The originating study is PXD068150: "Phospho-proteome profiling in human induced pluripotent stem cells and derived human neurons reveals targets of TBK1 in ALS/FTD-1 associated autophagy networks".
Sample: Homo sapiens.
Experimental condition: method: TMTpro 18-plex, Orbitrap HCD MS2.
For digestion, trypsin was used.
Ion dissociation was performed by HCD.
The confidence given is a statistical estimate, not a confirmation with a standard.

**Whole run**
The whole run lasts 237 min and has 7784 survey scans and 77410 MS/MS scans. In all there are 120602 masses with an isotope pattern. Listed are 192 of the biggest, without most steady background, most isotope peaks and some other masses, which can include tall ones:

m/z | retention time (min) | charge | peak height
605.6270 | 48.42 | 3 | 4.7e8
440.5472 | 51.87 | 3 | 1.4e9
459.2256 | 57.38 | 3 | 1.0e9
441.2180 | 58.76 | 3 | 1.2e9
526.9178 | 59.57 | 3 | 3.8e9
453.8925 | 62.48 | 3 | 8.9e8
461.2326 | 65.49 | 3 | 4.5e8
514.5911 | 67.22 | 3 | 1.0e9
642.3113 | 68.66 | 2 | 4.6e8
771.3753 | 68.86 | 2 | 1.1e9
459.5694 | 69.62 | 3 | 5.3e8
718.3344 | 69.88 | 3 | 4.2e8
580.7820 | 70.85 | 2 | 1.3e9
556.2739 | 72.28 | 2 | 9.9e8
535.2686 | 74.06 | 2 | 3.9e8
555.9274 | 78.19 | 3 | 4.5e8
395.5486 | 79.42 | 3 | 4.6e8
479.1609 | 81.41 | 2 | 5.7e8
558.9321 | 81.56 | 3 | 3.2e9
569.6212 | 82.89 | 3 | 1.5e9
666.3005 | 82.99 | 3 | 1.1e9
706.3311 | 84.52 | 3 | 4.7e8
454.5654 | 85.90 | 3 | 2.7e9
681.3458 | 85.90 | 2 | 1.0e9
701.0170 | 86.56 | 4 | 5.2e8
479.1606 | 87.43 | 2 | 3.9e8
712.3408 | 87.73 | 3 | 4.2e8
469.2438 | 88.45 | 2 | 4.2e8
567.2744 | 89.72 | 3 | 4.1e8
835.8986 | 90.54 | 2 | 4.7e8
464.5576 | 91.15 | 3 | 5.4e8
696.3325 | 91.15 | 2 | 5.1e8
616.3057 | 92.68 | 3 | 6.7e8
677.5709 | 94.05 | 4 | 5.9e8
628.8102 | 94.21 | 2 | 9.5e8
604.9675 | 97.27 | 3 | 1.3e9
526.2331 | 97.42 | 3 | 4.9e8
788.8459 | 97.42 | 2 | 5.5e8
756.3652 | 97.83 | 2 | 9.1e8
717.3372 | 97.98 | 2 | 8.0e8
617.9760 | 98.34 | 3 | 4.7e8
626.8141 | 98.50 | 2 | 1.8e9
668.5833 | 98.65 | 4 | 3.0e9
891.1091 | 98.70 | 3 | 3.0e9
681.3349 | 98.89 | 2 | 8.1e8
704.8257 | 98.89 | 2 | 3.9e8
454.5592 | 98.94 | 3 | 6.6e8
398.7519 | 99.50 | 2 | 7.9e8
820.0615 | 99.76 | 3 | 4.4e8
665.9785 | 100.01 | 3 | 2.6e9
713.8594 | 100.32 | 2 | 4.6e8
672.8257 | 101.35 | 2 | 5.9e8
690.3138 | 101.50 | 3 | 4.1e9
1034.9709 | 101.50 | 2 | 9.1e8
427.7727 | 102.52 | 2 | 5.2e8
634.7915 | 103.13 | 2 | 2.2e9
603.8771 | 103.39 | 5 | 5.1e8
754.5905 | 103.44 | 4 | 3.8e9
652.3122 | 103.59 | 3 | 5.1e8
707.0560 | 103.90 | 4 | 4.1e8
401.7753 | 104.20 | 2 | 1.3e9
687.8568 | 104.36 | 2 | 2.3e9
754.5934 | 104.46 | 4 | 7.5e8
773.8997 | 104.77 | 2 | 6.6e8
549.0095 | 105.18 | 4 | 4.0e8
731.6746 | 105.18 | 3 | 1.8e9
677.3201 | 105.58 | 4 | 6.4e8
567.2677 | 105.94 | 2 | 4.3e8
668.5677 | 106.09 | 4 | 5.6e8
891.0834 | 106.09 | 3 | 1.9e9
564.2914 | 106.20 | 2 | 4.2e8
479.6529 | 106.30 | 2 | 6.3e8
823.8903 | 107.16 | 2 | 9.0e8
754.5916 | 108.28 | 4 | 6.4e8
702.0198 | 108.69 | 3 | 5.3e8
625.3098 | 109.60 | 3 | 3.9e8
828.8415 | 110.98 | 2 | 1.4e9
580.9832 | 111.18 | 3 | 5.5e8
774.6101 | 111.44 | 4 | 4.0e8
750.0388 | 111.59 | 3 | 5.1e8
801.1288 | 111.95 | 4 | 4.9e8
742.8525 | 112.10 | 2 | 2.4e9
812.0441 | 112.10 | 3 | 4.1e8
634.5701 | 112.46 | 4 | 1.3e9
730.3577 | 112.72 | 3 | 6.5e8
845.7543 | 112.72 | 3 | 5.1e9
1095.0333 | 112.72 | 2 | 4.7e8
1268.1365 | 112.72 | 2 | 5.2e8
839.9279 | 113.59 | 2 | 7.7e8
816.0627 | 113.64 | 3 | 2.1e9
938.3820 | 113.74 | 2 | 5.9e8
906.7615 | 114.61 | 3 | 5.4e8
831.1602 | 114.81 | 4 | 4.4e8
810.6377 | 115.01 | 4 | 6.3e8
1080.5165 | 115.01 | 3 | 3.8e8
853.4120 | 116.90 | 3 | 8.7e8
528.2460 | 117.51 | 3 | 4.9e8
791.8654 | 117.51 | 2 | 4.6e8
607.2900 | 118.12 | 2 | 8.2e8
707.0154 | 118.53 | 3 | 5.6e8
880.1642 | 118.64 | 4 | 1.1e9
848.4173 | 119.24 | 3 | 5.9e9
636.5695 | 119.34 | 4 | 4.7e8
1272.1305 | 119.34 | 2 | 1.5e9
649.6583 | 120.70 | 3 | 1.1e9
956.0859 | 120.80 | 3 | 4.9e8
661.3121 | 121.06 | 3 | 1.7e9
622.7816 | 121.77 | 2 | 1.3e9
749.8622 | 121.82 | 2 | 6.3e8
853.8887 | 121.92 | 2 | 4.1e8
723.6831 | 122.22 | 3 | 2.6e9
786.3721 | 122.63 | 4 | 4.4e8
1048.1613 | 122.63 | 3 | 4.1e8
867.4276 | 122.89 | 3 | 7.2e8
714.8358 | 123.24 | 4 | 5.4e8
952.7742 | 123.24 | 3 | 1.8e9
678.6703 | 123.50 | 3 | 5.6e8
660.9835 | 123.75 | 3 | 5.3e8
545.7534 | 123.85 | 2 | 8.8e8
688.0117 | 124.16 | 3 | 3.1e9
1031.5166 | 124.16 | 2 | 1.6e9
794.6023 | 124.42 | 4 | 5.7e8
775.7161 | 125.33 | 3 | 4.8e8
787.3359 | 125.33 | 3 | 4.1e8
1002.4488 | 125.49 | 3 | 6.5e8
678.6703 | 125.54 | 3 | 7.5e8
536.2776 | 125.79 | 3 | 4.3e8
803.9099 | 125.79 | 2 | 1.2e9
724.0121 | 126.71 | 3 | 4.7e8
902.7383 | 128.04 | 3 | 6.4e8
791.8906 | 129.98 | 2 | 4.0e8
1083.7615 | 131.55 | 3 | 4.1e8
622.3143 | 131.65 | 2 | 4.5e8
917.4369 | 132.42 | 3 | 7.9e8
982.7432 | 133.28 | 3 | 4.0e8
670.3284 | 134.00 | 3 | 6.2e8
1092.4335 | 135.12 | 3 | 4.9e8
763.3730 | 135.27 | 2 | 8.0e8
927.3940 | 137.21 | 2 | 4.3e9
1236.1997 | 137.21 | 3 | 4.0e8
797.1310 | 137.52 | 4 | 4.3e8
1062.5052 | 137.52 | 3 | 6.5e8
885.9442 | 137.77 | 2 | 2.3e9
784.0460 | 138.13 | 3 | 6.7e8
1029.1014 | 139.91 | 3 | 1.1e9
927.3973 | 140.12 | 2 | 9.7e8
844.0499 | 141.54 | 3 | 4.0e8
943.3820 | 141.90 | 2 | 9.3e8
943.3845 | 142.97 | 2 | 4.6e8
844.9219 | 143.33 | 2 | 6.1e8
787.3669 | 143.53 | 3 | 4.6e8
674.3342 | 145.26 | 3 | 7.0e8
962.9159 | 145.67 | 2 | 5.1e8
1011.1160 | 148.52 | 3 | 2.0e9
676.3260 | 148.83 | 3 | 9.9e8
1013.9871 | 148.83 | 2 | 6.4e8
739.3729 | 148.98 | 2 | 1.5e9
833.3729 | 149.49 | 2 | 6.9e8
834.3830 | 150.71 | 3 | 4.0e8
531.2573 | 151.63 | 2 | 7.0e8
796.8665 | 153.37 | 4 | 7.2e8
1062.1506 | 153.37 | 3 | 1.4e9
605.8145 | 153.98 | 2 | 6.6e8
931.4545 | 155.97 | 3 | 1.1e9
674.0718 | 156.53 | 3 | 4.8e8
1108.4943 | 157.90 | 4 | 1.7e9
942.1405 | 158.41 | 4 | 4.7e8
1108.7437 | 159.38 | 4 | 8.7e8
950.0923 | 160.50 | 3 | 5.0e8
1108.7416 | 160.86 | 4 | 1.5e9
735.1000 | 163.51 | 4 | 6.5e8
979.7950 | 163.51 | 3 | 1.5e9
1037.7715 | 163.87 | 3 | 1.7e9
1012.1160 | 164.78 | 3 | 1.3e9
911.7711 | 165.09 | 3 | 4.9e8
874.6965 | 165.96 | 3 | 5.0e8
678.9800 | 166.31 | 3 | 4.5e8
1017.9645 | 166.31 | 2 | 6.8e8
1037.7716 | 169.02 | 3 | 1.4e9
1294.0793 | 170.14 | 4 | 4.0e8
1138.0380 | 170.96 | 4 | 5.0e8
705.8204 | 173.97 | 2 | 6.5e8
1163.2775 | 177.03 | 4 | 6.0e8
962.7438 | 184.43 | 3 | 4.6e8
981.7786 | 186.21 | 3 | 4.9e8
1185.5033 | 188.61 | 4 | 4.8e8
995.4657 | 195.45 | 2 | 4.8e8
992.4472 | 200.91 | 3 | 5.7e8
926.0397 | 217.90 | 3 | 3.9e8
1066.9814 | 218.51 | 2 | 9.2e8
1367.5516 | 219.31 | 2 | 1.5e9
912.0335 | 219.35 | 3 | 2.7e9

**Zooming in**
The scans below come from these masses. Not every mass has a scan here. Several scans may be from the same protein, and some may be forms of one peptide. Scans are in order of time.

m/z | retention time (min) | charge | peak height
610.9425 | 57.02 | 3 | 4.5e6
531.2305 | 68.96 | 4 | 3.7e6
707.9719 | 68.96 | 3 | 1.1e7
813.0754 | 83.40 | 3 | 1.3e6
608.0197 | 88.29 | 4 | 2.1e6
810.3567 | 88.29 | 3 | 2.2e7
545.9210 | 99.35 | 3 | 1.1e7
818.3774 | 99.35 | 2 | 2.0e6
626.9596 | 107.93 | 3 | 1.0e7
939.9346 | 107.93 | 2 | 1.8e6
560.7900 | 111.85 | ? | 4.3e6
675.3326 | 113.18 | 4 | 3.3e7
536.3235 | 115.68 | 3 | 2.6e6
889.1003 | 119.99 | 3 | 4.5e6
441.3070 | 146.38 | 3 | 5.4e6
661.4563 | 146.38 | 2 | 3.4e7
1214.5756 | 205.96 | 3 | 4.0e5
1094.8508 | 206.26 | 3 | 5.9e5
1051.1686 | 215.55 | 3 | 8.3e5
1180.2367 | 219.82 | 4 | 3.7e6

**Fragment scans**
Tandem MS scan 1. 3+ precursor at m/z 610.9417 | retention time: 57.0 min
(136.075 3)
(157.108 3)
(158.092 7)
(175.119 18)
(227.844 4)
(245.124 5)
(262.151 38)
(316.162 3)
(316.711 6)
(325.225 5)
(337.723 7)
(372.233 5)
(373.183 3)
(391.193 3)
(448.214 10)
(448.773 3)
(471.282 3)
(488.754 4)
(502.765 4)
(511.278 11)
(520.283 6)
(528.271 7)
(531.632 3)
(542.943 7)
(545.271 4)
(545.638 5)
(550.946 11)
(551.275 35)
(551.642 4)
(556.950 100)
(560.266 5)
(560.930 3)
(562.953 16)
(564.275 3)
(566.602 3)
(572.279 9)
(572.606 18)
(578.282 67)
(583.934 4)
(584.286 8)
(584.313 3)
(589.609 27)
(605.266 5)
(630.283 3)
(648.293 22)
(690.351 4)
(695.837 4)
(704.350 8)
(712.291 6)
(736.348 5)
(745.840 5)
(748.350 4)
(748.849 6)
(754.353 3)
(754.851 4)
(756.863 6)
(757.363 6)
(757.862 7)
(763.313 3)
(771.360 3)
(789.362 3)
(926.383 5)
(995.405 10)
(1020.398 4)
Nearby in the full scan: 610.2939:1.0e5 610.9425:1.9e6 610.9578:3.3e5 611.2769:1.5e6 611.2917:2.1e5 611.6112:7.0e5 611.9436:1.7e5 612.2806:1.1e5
Labelled peaks:
imm. Y 136.075
y1-H2O 157.108
y1-NH3 158.092
y1 175.119
y2-NH3 245.124
y2 262.151
b3^2+ 337.723
b4-H3PO4^2+ 372.233
y3-H2O 373.183
y3 391.193
b6-H3PO4^2+ 511.278
b6^2+ 560.266
parent-H3PO4^3+ 578.282
parent-CH4SO^3+ 589.609
parent-NH3^3+ 605.266
y6-CH4SO 648.293
y6 712.291
b10-H3PO4^2+ 736.348
y8-CH4SO 926.383
Sequence: [TMTpro]-RGRS[Phospho]YDSSM[Oxidation]ESR (99%)
Source protein: Pre-mRNA-splicing factor CWC22 homolog (CWC22, Q9HCG8)

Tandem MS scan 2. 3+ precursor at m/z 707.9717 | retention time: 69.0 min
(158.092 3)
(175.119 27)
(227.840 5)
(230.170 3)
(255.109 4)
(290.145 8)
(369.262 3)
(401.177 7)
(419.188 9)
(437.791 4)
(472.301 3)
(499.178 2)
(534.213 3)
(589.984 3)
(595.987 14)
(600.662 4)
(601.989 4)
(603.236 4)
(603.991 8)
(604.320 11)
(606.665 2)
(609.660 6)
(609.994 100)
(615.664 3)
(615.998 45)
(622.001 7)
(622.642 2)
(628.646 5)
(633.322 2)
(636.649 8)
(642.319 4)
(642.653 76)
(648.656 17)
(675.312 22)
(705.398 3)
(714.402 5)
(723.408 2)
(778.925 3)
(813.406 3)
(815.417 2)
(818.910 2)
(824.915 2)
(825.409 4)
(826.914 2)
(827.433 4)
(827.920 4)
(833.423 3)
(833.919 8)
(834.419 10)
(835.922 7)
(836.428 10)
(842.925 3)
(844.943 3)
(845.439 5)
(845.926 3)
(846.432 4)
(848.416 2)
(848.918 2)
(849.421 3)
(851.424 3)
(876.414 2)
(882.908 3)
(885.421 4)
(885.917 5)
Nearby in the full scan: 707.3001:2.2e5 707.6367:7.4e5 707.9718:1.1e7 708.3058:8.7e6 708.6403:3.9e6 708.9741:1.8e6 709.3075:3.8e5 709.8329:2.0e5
Labelled peaks:
y1-NH3 158.092
y1 175.119
y2 290.145
b1^2+ 369.262
y3-H2O 401.177
y3 419.188
b2^2+ 437.791
b3-H3PO4^2+ 472.301
y4 534.213
y5-H3PO4 603.236
y9-H2O^2+ 615.664
parent-H3PO4^3+ 675.312
Sequence: [TMTpro]-K[TMTpro]HS[Phospho]GS[Phospho]RS[Phospho]DEDR (98%)
Source protein: Pre-mRNA-splicing factor CWC22 homolog (CWC22, Q9HCG8)

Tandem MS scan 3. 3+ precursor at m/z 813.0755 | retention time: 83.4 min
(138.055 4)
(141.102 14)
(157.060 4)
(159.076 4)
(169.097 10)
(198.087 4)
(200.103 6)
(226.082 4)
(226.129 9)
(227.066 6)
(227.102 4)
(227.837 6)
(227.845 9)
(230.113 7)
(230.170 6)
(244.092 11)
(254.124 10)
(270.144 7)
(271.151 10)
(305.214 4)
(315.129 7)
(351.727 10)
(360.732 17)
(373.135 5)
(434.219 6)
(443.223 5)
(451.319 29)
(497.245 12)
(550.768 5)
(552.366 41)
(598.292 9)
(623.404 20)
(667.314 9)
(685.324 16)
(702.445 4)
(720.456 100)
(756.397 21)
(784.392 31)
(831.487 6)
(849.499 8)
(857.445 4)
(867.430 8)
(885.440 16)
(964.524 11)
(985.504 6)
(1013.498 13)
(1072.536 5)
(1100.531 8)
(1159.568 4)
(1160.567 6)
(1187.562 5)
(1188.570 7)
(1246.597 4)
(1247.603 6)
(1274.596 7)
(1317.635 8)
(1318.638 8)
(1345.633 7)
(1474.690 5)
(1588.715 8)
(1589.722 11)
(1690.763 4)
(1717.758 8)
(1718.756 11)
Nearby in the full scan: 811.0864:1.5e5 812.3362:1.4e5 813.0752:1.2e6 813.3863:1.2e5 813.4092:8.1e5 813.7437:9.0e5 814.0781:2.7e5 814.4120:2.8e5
Labelled peaks:
internal-PA-CO 141.102
internal-SA 159.076
internal-PA 169.097
internal-AQ 200.103
internal-PE 227.102
internal-TQ 230.113
internal-QD 244.092
b2-NH3 254.124
internal-PAT 270.144
b2 271.151
intact tag 305.214
internal-AQD 315.129
y4-H2O^2+ 351.727
y4^2+ 360.732
internal-QDE 373.135
b8-H2O^2+ 434.219
b8^2+ 443.223
y1 451.319
b4 497.245
b10^2+ 550.768
y2 552.366
b5 598.292
y3 623.404
b6-H2O 667.314
b6 685.324
y4-H2O 702.445
y4 720.456
a7 756.397
b7 784.392
y5-H2O 831.487
y5 849.499
a8 857.445
b8-H2O 867.430
b8 885.440
y6 964.524
a9 985.504
b9 1013.498
a10 1072.536
b10 1100.531
a11 1159.568
b11 1187.562
b11 isotope 1188.570
a12 1246.597
a12 isotope 1247.603
b12 1274.596
a13 1317.635
a13 isotope 1318.638
b13 1345.633
b15 1588.715
b15 isotope 1589.722
b16 1717.758
b16 isotope 1718.756
Sequence: RNPETSVTQSSSAQDEPATK[TMTpro] (99%)
Source protein: Pre-mRNA-splicing factor CWC22 homolog (CWC22, Q9HCG8)

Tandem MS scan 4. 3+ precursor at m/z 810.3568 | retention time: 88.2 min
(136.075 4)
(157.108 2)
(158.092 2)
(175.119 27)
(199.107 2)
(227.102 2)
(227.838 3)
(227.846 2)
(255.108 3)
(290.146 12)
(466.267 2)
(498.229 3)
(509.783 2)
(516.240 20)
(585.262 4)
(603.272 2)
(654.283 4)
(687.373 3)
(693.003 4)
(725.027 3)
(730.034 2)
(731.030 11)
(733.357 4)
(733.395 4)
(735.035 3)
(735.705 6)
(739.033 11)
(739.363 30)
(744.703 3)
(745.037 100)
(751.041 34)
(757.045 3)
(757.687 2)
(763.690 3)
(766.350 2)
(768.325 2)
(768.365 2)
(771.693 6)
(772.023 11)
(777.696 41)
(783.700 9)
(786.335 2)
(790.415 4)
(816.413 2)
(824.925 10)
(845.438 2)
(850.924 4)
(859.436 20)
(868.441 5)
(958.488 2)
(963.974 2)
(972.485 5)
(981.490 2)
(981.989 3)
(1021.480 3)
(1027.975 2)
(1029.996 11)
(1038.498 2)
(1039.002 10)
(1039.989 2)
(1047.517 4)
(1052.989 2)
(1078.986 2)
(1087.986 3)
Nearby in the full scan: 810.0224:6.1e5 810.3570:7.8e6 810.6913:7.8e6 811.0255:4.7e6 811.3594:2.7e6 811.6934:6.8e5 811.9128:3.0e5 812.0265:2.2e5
Labelled peaks:
imm. Y 136.075
y1-H2O 157.108
y1-NH3 158.092
y1 175.119
y2 290.146
b5^2+ 466.267
y4-H2O 498.229
b6^2+ 509.783
y4 516.240
y5-H3PO4 585.262
b3-NH3 687.373
b9^2+ 733.395
parent-H3PO4^3+ 777.696
b10^2+ 790.415
b11-H3PO4^2+ 824.925
b14-H3PO4^2+ 1021.480
b15-H3PO4^2+ 1078.986
Sequence: [TMTpro]-RENLNSYQRNS[Phospho]S[Phospho]PEDR (95%)
Source protein: Pre-mRNA-splicing factor CWC22 homolog (CWC22, Q9HCG8)

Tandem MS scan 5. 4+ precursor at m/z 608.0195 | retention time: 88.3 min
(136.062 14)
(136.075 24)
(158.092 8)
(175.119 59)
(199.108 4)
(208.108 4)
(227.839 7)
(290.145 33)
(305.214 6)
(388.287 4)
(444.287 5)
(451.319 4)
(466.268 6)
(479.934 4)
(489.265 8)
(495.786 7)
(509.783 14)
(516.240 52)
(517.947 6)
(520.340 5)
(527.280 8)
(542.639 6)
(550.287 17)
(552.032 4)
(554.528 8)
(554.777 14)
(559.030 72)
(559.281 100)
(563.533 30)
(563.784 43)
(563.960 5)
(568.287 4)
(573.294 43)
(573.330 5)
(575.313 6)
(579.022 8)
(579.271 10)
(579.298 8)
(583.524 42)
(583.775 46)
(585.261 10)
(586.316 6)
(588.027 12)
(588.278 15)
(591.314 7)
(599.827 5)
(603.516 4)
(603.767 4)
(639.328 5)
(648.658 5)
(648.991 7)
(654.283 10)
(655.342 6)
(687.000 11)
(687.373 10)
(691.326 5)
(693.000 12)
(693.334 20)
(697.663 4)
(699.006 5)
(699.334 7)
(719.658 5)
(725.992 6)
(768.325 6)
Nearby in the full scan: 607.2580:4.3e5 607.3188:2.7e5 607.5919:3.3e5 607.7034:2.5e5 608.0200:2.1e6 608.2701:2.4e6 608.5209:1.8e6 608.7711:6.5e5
Same neutral mass as scan 4, in a different charge state and at about the same time. Recurring here: scan 4's b5^2+, b6^2+, y1, y2 and y4.
Labelled peaks:
imm. Y 136.075
y1-NH3 158.092
y1 175.119
y2 290.145
intact tag 305.214
b5^2+ 466.268
b9^3+ 489.265
b6^2+ 509.783
y4 516.240
b10^3+ 527.280
b2-NH3 573.330
parent-H3PO4^4+ 583.524
parent-H3PO4^4+ isotope 583.775
y5-H3PO4 585.261
b7^2+ 591.314
parent-H2O^4+ 603.516
parent-NH3^4+ 603.767
b8^2+ 655.342
b3-NH3 687.373
Sequence: [TMTpro]-RENLNSYQRNS[Phospho]S[Phospho]PEDR (95%)
Source protein: Pre-mRNA-splicing factor CWC22 homolog (CWC22, Q9HCG8)

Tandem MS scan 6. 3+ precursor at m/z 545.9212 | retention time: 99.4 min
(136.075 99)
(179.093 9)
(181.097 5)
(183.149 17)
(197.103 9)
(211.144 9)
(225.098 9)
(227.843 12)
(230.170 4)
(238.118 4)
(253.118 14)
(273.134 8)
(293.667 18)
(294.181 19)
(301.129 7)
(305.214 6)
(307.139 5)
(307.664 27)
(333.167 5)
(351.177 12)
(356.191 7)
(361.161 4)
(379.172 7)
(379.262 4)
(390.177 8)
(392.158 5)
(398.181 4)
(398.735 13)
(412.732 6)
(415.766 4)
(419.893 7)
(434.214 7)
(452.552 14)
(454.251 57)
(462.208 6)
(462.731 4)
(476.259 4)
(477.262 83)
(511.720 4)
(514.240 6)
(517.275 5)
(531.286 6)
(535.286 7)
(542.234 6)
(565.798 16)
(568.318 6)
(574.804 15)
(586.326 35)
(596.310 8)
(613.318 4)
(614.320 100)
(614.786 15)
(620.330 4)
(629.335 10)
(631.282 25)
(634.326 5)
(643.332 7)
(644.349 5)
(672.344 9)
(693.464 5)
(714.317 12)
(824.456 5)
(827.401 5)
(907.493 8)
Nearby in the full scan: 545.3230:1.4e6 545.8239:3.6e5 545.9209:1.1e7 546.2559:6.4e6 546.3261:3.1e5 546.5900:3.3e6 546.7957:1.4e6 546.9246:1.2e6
Labelled peaks:
imm. Y 136.075
internal-PL-CO 183.149
internal-SH-CO 197.103
internal-PL 211.144
internal-SH 225.098
y2 253.118
internal-HY-CO 273.134
internal-HY 301.129
intact tag 305.214
y6-H2O^2+ 307.139
b3^2+ 307.664
b4^2+ 356.191
internal-PGSH 379.172
y3 390.177
internal-PLT[Phospho] 392.158
b5^2+ 412.732
b6-H3PO4^2+ 454.251
y9-H3PO4^2+ 462.731
b2 477.262
y9^2+ 511.720
b8-H3PO4^2+ 531.286
internal-PGSHY 542.234
b9-H3PO4^2+ 574.804
a3 586.326
b3-H2O 596.310
b3 614.320
b9-H2O^2+ 614.786
y6 631.282
b10-H3PO4^2+ 643.332
y7-H3PO4 714.317
b5 824.456
y8-H3PO4 827.401
b6-H3PO4 907.493
Sequence: [TMTpro]-GDHPLT[Phospho]PGSHYA (99%)
Source protein: Calcium release-activated calcium channel protein 1 (ORAI1, Q96D31)

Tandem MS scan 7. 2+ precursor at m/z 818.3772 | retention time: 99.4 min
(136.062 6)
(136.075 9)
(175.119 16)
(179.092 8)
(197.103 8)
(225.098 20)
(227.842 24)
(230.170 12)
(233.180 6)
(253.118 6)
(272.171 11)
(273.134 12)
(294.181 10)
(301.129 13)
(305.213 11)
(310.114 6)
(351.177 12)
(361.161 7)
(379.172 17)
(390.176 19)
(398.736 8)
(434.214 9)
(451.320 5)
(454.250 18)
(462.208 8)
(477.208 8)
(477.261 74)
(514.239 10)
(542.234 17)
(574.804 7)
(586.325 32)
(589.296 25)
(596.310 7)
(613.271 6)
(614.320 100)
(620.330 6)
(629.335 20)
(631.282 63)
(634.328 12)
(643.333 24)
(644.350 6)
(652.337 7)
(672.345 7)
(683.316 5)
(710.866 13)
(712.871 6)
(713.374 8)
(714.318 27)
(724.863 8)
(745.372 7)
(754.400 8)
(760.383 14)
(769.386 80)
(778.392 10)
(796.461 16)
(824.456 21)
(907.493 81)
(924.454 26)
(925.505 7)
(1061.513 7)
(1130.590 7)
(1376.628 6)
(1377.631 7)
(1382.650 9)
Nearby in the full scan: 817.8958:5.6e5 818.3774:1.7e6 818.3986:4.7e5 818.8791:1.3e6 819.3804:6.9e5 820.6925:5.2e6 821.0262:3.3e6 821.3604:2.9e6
Same neutral mass as scan 6, in a different charge state and at about the same time. The peaks in common include scan 6's b2, b3, b5, y2, y3 and y6.
Labelled peaks:
imm. Y 136.075
internal-SH-CO 197.103
internal-SH 225.098
y2 253.118
internal-HY-CO 273.134
internal-HY 301.129
intact tag 305.213
internal-PGSH 379.172
y3 390.176
b6-H3PO4^2+ 454.250
y4 477.208
b2 477.261
internal-PGSHY 542.234
b9-H3PO4^2+ 574.804
a3 586.325
b3-H2O 596.310
y6-H2O 613.271
b3 614.320
y6 631.282
b10-H3PO4^2+ 643.333
b10-H2O^2+ 683.316
y7-H3PO4 714.318
b11-H3PO4^2+ 724.863
parent-H3PO4^2+ 769.386
a5 796.461
b5 824.456
b6-H3PO4 907.493
y9-H3PO4 924.454
y10-H3PO4 1061.513
Sequence: [TMTpro]-GDHPLT[Phospho]PGSHYA (99%)
Source protein: Calcium release-activated calcium channel protein 1 (ORAI1, Q96D31)

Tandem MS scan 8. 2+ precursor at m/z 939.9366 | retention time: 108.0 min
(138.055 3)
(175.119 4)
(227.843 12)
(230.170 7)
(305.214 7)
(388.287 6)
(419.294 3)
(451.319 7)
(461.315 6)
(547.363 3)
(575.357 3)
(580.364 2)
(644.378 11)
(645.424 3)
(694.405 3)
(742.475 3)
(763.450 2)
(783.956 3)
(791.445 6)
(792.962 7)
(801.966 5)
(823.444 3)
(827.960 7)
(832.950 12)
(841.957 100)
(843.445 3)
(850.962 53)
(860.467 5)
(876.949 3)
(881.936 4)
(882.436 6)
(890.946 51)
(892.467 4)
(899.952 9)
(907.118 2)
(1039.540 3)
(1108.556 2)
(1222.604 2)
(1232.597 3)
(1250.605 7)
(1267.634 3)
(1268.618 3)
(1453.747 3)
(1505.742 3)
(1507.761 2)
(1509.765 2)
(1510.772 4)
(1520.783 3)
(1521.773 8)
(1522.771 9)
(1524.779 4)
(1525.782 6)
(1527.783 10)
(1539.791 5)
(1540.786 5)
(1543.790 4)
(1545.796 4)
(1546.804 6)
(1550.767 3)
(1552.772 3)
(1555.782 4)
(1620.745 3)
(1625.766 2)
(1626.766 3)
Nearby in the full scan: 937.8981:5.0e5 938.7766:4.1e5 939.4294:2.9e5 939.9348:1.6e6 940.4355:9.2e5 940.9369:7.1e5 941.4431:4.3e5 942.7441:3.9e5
Labelled peaks:
intact tag 305.214
y1 451.319
b1 461.315
a2 547.363
b2 575.357
y2 580.364
b3-H3PO4 644.378
y3 694.405
b4-H3PO4 791.445
y4 823.444
parent-H3PO4^2+ 890.946
y5-H3PO4 892.467
y6-H3PO4 1039.540
Sequence: [TMTpro]-RNS[Phospho]FS[Phospho]ENEK[TMTpro] (99%)
Source protein: Pre-mRNA-splicing factor CWC22 homolog (CWC22, Q9HCG8)

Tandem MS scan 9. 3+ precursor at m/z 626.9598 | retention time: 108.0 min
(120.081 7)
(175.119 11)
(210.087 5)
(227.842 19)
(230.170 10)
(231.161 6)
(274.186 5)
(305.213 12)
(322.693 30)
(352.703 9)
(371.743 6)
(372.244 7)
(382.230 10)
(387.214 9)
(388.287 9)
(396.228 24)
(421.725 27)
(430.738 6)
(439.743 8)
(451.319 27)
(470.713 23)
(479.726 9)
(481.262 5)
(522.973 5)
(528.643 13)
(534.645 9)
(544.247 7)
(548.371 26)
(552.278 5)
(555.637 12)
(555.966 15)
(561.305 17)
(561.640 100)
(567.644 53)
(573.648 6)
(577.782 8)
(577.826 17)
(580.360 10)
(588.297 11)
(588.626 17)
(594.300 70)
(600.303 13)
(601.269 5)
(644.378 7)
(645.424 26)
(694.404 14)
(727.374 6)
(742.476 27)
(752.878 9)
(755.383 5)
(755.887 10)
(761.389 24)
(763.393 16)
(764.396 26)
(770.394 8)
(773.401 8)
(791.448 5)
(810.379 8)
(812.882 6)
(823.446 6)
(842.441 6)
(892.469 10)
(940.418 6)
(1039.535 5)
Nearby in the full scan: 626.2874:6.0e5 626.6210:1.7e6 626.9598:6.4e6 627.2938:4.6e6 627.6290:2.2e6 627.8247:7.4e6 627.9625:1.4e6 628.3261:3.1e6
Same neutral mass as scan 8, in a different charge state and at about the same time. The peaks in common include that scan's y1, y2, y3 and y4.
Labelled peaks:
imm. F 120.081
b1^2+ 231.161
intact tag 305.213
b3-H3PO4^2+ 322.693
b4-H3PO4^2+ 396.228
y1 451.319
b5-H3PO4^2+ 479.726
b6-H3PO4^2+ 544.247
y2 580.360
parent-H3PO4^3+ 594.300
b7-H3PO4^2+ 601.269
b3-H3PO4 644.378
y3 694.404
b4-H3PO4 791.448
y4 823.446
y5-H3PO4 892.469
y6-H3PO4 1039.535
Sequence: [TMTpro]-RNS[Phospho]FS[Phospho]ENEK[TMTpro] (99%)
Source protein: Pre-mRNA-splicing factor CWC22 homolog (CWC22, Q9HCG8)

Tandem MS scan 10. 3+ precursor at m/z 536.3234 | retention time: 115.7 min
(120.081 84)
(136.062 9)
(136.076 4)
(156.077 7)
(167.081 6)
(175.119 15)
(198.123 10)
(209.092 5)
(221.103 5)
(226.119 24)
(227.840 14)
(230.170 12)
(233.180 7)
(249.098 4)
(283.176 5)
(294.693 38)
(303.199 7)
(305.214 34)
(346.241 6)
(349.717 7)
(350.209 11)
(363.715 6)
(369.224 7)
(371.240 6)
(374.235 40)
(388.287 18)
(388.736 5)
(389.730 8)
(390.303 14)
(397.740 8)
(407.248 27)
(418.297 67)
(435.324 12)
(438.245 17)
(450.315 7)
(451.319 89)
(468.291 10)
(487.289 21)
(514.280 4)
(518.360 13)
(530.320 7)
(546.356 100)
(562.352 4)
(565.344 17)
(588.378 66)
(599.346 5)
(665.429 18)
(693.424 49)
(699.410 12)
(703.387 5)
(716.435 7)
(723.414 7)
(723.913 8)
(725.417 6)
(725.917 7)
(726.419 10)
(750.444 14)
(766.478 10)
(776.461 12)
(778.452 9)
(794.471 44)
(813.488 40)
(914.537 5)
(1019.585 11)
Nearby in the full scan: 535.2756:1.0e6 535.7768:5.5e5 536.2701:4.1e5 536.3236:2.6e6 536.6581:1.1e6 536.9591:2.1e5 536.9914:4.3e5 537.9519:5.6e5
Labelled peaks:
imm. F 120.081
internal-PQ-CO 198.123
internal-PQ 226.119
y2^2+ 294.693
intact tag 305.214
y3-NH3^2+ 350.209
a1 390.303
y4^2+ 407.248
b1 418.297
y1 451.319
a2 518.360
parent-H2O^3+ 530.320
b2 546.356
y2 588.378
a3 665.429
b3 693.424
y3-NH3 699.410
y3 716.435
a4 766.478
b4-H2O 776.461
b4 794.471
y4 813.488
y5 914.537
b6 1019.585
Sequence: [TMTpro]-LQFTPQHK[TMTpro] (99%)
Source protein: Fermitin family homolog 2 (FERMT2, Q96AC1)

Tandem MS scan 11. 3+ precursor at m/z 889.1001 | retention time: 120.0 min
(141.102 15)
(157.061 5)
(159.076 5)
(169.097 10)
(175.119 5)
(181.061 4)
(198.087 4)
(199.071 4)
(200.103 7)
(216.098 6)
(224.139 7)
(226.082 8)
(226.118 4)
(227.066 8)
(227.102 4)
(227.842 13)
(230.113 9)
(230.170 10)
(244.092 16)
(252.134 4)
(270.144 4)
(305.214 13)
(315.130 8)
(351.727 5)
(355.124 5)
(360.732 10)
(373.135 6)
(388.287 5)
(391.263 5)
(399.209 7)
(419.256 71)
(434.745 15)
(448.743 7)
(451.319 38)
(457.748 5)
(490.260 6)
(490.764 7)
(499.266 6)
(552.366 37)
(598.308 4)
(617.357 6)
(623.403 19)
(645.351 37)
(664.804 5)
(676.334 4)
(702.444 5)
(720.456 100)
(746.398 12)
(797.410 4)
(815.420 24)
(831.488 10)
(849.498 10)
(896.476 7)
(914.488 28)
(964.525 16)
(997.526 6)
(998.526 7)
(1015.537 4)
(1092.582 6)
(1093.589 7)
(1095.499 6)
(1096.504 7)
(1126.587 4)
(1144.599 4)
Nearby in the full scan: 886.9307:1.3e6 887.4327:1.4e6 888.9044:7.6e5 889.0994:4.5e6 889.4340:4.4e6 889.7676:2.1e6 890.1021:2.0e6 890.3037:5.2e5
Against scan 3, the neutral mass is about 228.07 Da heavier. Recurring here: that scan's y1, y2, y3, y4, y4^2+, y5 and y6.
Labelled peaks:
internal-PA-CO 141.102
internal-SA 159.076
internal-PA 169.097
internal-QS-H2O 198.087
internal-AQ 200.103
internal-QS 216.098
internal-PE 227.102
internal-TQ 230.113
internal-QD 244.092
internal-PAT-H2O 252.134
internal-PAT 270.144
intact tag 305.214
internal-AQD 315.130
y4-H2O^2+ 351.727
internal-QDE-H2O 355.124
y4^2+ 360.732
internal-QDE 373.135
a1 391.263
b1 419.256
y1 451.319
y2 552.366
a3 617.357
y3 623.403
b3 645.351
y4-H2O 702.444
y4 720.456
b4 746.398
b5-H3PO4 815.420
y5-H2O 831.488
y5 849.498
b6-H3PO4 914.488
y6 964.525
b7-H3PO4 1015.537
y7 1092.582
y7 isotope 1093.589
b7-H2O 1095.499
b7-H2O isotope 1096.504
Sequence: [TMTpro]-NPETS[Phospho]VTQSSSAQDEPATK[TMTpro] (98%)
Source protein: Pre-mRNA-splicing factor CWC22 homolog (CWC22, Q9HCG8)

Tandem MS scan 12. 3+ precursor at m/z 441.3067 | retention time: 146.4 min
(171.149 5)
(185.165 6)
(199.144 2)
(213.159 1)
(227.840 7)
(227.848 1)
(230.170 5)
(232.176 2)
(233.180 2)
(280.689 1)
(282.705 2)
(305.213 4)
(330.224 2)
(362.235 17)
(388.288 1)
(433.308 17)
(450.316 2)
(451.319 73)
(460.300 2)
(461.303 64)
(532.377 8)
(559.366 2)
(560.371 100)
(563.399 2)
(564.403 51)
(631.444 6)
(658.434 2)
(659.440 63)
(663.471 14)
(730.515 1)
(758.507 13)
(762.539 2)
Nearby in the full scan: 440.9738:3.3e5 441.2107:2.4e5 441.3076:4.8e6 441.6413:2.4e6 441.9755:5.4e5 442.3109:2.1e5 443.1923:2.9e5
Labelled peaks:
internal-VV-CO 171.149
internal-VI-CO 185.165
internal-VV 199.144
internal-VI 213.159
y2^2+ 282.705
intact tag 305.213
b1 362.235
a2 433.308
y1 451.319
b2 461.303
a3 532.377
b3 560.371
y2 564.403
a4 631.444
b4 659.440
y3 663.471
a5 730.515
b5 758.507
y4 762.539
Sequence: [TMTpro]-GVVVVIK[TMTpro] (99%)
Source protein: Large ribosomal subunit protein eL28 (RPL28, P46779)

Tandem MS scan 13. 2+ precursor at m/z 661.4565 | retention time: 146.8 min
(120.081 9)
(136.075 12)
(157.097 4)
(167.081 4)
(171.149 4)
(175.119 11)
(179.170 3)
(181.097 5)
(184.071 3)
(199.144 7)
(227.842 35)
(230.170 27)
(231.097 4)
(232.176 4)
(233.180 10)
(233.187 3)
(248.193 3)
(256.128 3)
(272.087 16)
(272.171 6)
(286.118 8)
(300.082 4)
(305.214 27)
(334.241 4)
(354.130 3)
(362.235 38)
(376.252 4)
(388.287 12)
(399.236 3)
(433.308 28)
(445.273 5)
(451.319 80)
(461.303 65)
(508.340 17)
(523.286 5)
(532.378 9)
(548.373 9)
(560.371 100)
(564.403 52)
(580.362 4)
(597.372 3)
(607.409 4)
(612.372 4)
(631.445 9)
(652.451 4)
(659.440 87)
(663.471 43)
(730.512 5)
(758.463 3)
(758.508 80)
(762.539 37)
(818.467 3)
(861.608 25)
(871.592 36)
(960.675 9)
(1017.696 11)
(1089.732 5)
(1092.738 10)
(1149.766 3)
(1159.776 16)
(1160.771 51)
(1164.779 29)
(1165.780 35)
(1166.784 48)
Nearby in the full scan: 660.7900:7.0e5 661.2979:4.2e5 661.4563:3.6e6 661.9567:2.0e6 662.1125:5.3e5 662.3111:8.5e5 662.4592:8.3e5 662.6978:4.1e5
The same neutral mass as scan 12, in a different charge state and at about the same time. The peaks in common include scan 12's b2, b3, b4, b5, y1, y2, y3 and y4.
Labelled peaks:
internal-VV-CO 171.149
internal-VV 199.144
intact tag 305.214
a1 334.241
b1 362.235
a2 433.308
y1 451.319
b2 461.303
a3 532.378
b3 560.371
y2 564.403
a4 631.445
parent-H2O^2+ 652.451
b4 659.440
y3 663.471
a5 730.512
b5 758.508
y4 762.539
y5 861.608
b6 871.592
y6 960.675
Sequence: [TMTpro]-GVVVVIK[TMTpro] (99%)
Source protein: Large ribosomal subunit protein eL28 (RPL28, P46779)

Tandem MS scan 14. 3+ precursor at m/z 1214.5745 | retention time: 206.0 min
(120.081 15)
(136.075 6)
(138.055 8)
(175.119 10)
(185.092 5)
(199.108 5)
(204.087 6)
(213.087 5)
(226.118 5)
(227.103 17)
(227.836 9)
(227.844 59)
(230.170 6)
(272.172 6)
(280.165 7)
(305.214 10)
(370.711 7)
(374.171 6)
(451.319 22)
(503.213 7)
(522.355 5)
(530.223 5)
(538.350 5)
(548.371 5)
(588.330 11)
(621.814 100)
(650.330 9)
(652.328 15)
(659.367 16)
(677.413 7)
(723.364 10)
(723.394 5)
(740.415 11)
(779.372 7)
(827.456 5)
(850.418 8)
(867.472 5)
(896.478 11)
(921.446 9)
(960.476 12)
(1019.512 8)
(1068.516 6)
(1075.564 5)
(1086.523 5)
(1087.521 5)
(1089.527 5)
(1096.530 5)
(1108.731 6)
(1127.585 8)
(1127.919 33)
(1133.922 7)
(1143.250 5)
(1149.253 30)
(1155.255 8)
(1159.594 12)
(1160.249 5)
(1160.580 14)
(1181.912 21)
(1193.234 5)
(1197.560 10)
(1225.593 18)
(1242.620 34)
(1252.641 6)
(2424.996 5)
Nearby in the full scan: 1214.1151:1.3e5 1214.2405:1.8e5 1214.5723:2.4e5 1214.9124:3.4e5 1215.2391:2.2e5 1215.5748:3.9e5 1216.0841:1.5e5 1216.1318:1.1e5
Labelled peaks:
imm. F 120.081
y1 175.119
y2 272.172
intact tag 305.214
y6^2+ 370.711
internal-PEF 374.171
internal-PEFE 503.213
b3-CH4SO 588.330
y10^2+ 621.814
b3 652.328
b4-CH4SO 659.367
b4 723.364
y6-NH3 723.394
y6 740.415
b6-CH4SO 827.456
b7-H3PO4 960.476
y17^2+ 1019.512
y10-NH3 1225.593
y10 1242.620
Sequence: [TMTpro]-M[Oxidation]AEAPAS[Phospho]PAPLS[Phospho]PLEVELDPEFEPQSRPR isolated at M+1 (90%)
Source protein: Forkhead box protein O3B (FOXO3B, A0A2Z4LIS9) (or a close relative)

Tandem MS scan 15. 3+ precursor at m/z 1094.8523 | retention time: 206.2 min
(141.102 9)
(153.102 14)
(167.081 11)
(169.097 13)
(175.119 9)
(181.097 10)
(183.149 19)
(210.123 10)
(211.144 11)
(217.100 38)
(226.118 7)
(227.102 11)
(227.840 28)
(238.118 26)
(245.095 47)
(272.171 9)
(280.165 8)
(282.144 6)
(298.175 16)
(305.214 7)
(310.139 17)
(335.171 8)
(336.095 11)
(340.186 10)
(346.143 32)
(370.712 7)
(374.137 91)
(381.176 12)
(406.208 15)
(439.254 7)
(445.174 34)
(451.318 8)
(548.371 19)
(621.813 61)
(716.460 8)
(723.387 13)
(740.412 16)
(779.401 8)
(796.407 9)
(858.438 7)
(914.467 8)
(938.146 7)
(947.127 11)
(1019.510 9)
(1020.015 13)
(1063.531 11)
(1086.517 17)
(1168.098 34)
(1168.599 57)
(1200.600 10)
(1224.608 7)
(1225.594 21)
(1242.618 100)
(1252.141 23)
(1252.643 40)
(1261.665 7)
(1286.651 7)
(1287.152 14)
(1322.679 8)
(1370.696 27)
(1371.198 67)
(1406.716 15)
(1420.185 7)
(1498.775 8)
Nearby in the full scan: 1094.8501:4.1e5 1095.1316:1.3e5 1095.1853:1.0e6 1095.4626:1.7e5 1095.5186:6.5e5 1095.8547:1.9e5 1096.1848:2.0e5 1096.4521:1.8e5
Labelled peaks:
internal-AP-CO 141.102
internal-AP 169.097
y1 175.119
internal-PL-CO 183.149
internal-PL 211.144
a2 217.100
internal-PQ 226.118
internal-PE 227.102
b2 245.095
y2 272.171
internal-PLS-H2O 280.165
internal-PLS 298.175
internal-PAS[Phospho] 336.095
internal-PLE 340.186
a3 346.143
y6^2+ 370.712
b3 374.137
internal-PLEV 439.254
b4 445.174
y10^2+ 621.813
y6-NH3 723.387
y6 740.412
y17^2+ 1019.510
y17^2+ isotope 1020.015
y20^2+ 1168.098
y20^2+ isotope 1168.599
y10-H2O 1224.608
y10-NH3 1225.594
y10 1242.618
y22^2+ 1252.141
y22^2+ isotope 1252.643
y23-H3PO4^2+ 1286.651
y23-H3PO4^2+ isotope 1287.152
y25-H3PO4^2+ 1370.696
y25-H3PO4^2+ isotope 1371.198
Sequence: [Acetyl]-MAEAPAS[Phospho]PAPLSPLEVELDPEFEPQSRPR (90%)
Source protein: Forkhead box protein O3B (FOXO3B, A0A2Z4LIS9) (or a close relative)

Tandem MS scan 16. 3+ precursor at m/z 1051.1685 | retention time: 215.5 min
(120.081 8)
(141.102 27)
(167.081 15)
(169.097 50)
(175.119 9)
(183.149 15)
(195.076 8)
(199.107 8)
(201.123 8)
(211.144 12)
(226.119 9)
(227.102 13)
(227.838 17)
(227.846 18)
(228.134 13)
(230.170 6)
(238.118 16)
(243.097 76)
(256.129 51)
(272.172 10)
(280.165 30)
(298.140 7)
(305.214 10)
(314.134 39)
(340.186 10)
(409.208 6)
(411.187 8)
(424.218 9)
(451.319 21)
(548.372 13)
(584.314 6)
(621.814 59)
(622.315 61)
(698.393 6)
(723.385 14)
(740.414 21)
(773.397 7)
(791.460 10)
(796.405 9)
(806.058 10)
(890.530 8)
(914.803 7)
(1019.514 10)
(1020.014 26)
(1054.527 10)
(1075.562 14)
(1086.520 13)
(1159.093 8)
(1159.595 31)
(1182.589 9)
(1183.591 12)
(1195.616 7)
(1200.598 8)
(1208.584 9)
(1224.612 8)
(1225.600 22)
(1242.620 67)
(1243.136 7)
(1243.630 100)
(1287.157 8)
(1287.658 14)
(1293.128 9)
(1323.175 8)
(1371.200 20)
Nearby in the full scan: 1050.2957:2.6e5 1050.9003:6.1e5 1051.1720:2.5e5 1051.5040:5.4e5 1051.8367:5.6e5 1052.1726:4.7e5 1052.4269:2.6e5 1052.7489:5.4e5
Relative to scan 15, the neutral mass is about 131.05 Da lighter. Recurring here: scan 15's y1, y2, y6, y10, y10^2+ and y17^2+.
Labelled peaks:
imm. F 120.081
y1 175.119
internal-PAS-H2O 238.118
b2 243.097
internal-PAS 256.129
y2 272.172
internal-EAP 298.140
b3 314.134
internal-PLE 340.186
b4 411.187
internal-PASPA 424.218
y10^2+ 621.814
y10^2+ isotope 622.315
y6-NH3 723.385
y6 740.414
y17^2+ 1019.514
y20-H3PO4^2+ 1159.093
y10-H2O 1224.612
y10-NH3 1225.600
y10 1242.620
y22-H3PO4^2+ 1243.136
y10 isotope 1243.630
Sequence: [Acetyl]-AEAPASPAPLS[Phospho]PLEVELDPEFEPQSRPR (90%)
Source protein: Forkhead box protein O3B (FOXO3B, A0A2Z4LIS9) (or a close relative)

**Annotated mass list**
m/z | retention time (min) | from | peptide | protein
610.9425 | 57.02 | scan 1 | [TMTpro]-RGRS[Phospho]YDSSM[Oxidation]ESR | CWC22
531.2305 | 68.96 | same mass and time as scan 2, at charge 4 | [TMTpro]-K[TMTpro]HS[Phospho]GS[Phospho]RS[Phospho]DEDR | CWC22
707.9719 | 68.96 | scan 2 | [TMTpro]-K[TMTpro]HS[Phospho]GS[Phospho]RS[Phospho]DEDR | CWC22
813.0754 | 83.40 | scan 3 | RNPETSVTQSSSAQDEPATK[TMTpro] | CWC22
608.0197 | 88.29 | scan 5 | [TMTpro]-RENLNSYQRNS[Phospho]S[Phospho]PEDR | CWC22
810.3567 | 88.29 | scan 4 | [TMTpro]-RENLNSYQRNS[Phospho]S[Phospho]PEDR | CWC22
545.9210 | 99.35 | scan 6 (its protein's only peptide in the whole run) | [TMTpro]-GDHPLT[Phospho]PGSHYA | ORAI1 (rests on one peptide)
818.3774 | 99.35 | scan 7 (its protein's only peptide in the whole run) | [TMTpro]-GDHPLT[Phospho]PGSHYA | ORAI1 (rests on one peptide)
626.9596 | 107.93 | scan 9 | [TMTpro]-RNS[Phospho]FS[Phospho]ENEK[TMTpro] | CWC22
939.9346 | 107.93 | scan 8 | [TMTpro]-RNS[Phospho]FS[Phospho]ENEK[TMTpro] | CWC22
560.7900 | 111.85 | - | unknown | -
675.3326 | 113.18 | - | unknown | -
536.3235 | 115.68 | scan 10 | [TMTpro]-LQFTPQHK[TMTpro] | FERMT2
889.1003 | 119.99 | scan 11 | [TMTpro]-NPETS[Phospho]VTQSSSAQDEPATK[TMTpro] | CWC22
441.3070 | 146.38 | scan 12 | [TMTpro]-GVVVVIK[TMTpro] | RPL28
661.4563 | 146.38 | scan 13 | [TMTpro]-GVVVVIK[TMTpro] | RPL28
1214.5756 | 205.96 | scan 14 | [TMTpro]-M[Oxidation]AEAPAS[Phospho]PAPLS[Phospho]PLEVELDPEFEPQSRPR isolated at M+1 | FOXO3B (or a close relative)
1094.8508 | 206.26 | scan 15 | [Acetyl]-MAEAPAS[Phospho]PAPLSPLEVELDPEFEPQSRPR | FOXO3B (or a close relative)
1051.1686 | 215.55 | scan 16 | [Acetyl]-AEAPASPAPLS[Phospho]PLEVELDPEFEPQSRPR | FOXO3B (or a close relative)
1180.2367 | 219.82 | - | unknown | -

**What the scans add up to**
- Scans 1, 2, 3, 4, 5, 8, 9 and 11: 6 peptides of Pre-mRNA-splicing factor CWC22 homolog (CWC22, Q9HCG8). These scans cover residues 17-32, 58-69, 97-116, 827-835 and 860-870 of its 908 residues.
- Scans 14, 15 and 16: 2 peptides of Forkhead box protein O3B (FOXO3B, A0A2Z4LIS9). These scans cover residues 86-114 of its 290 residues. Each could also come from a close relative.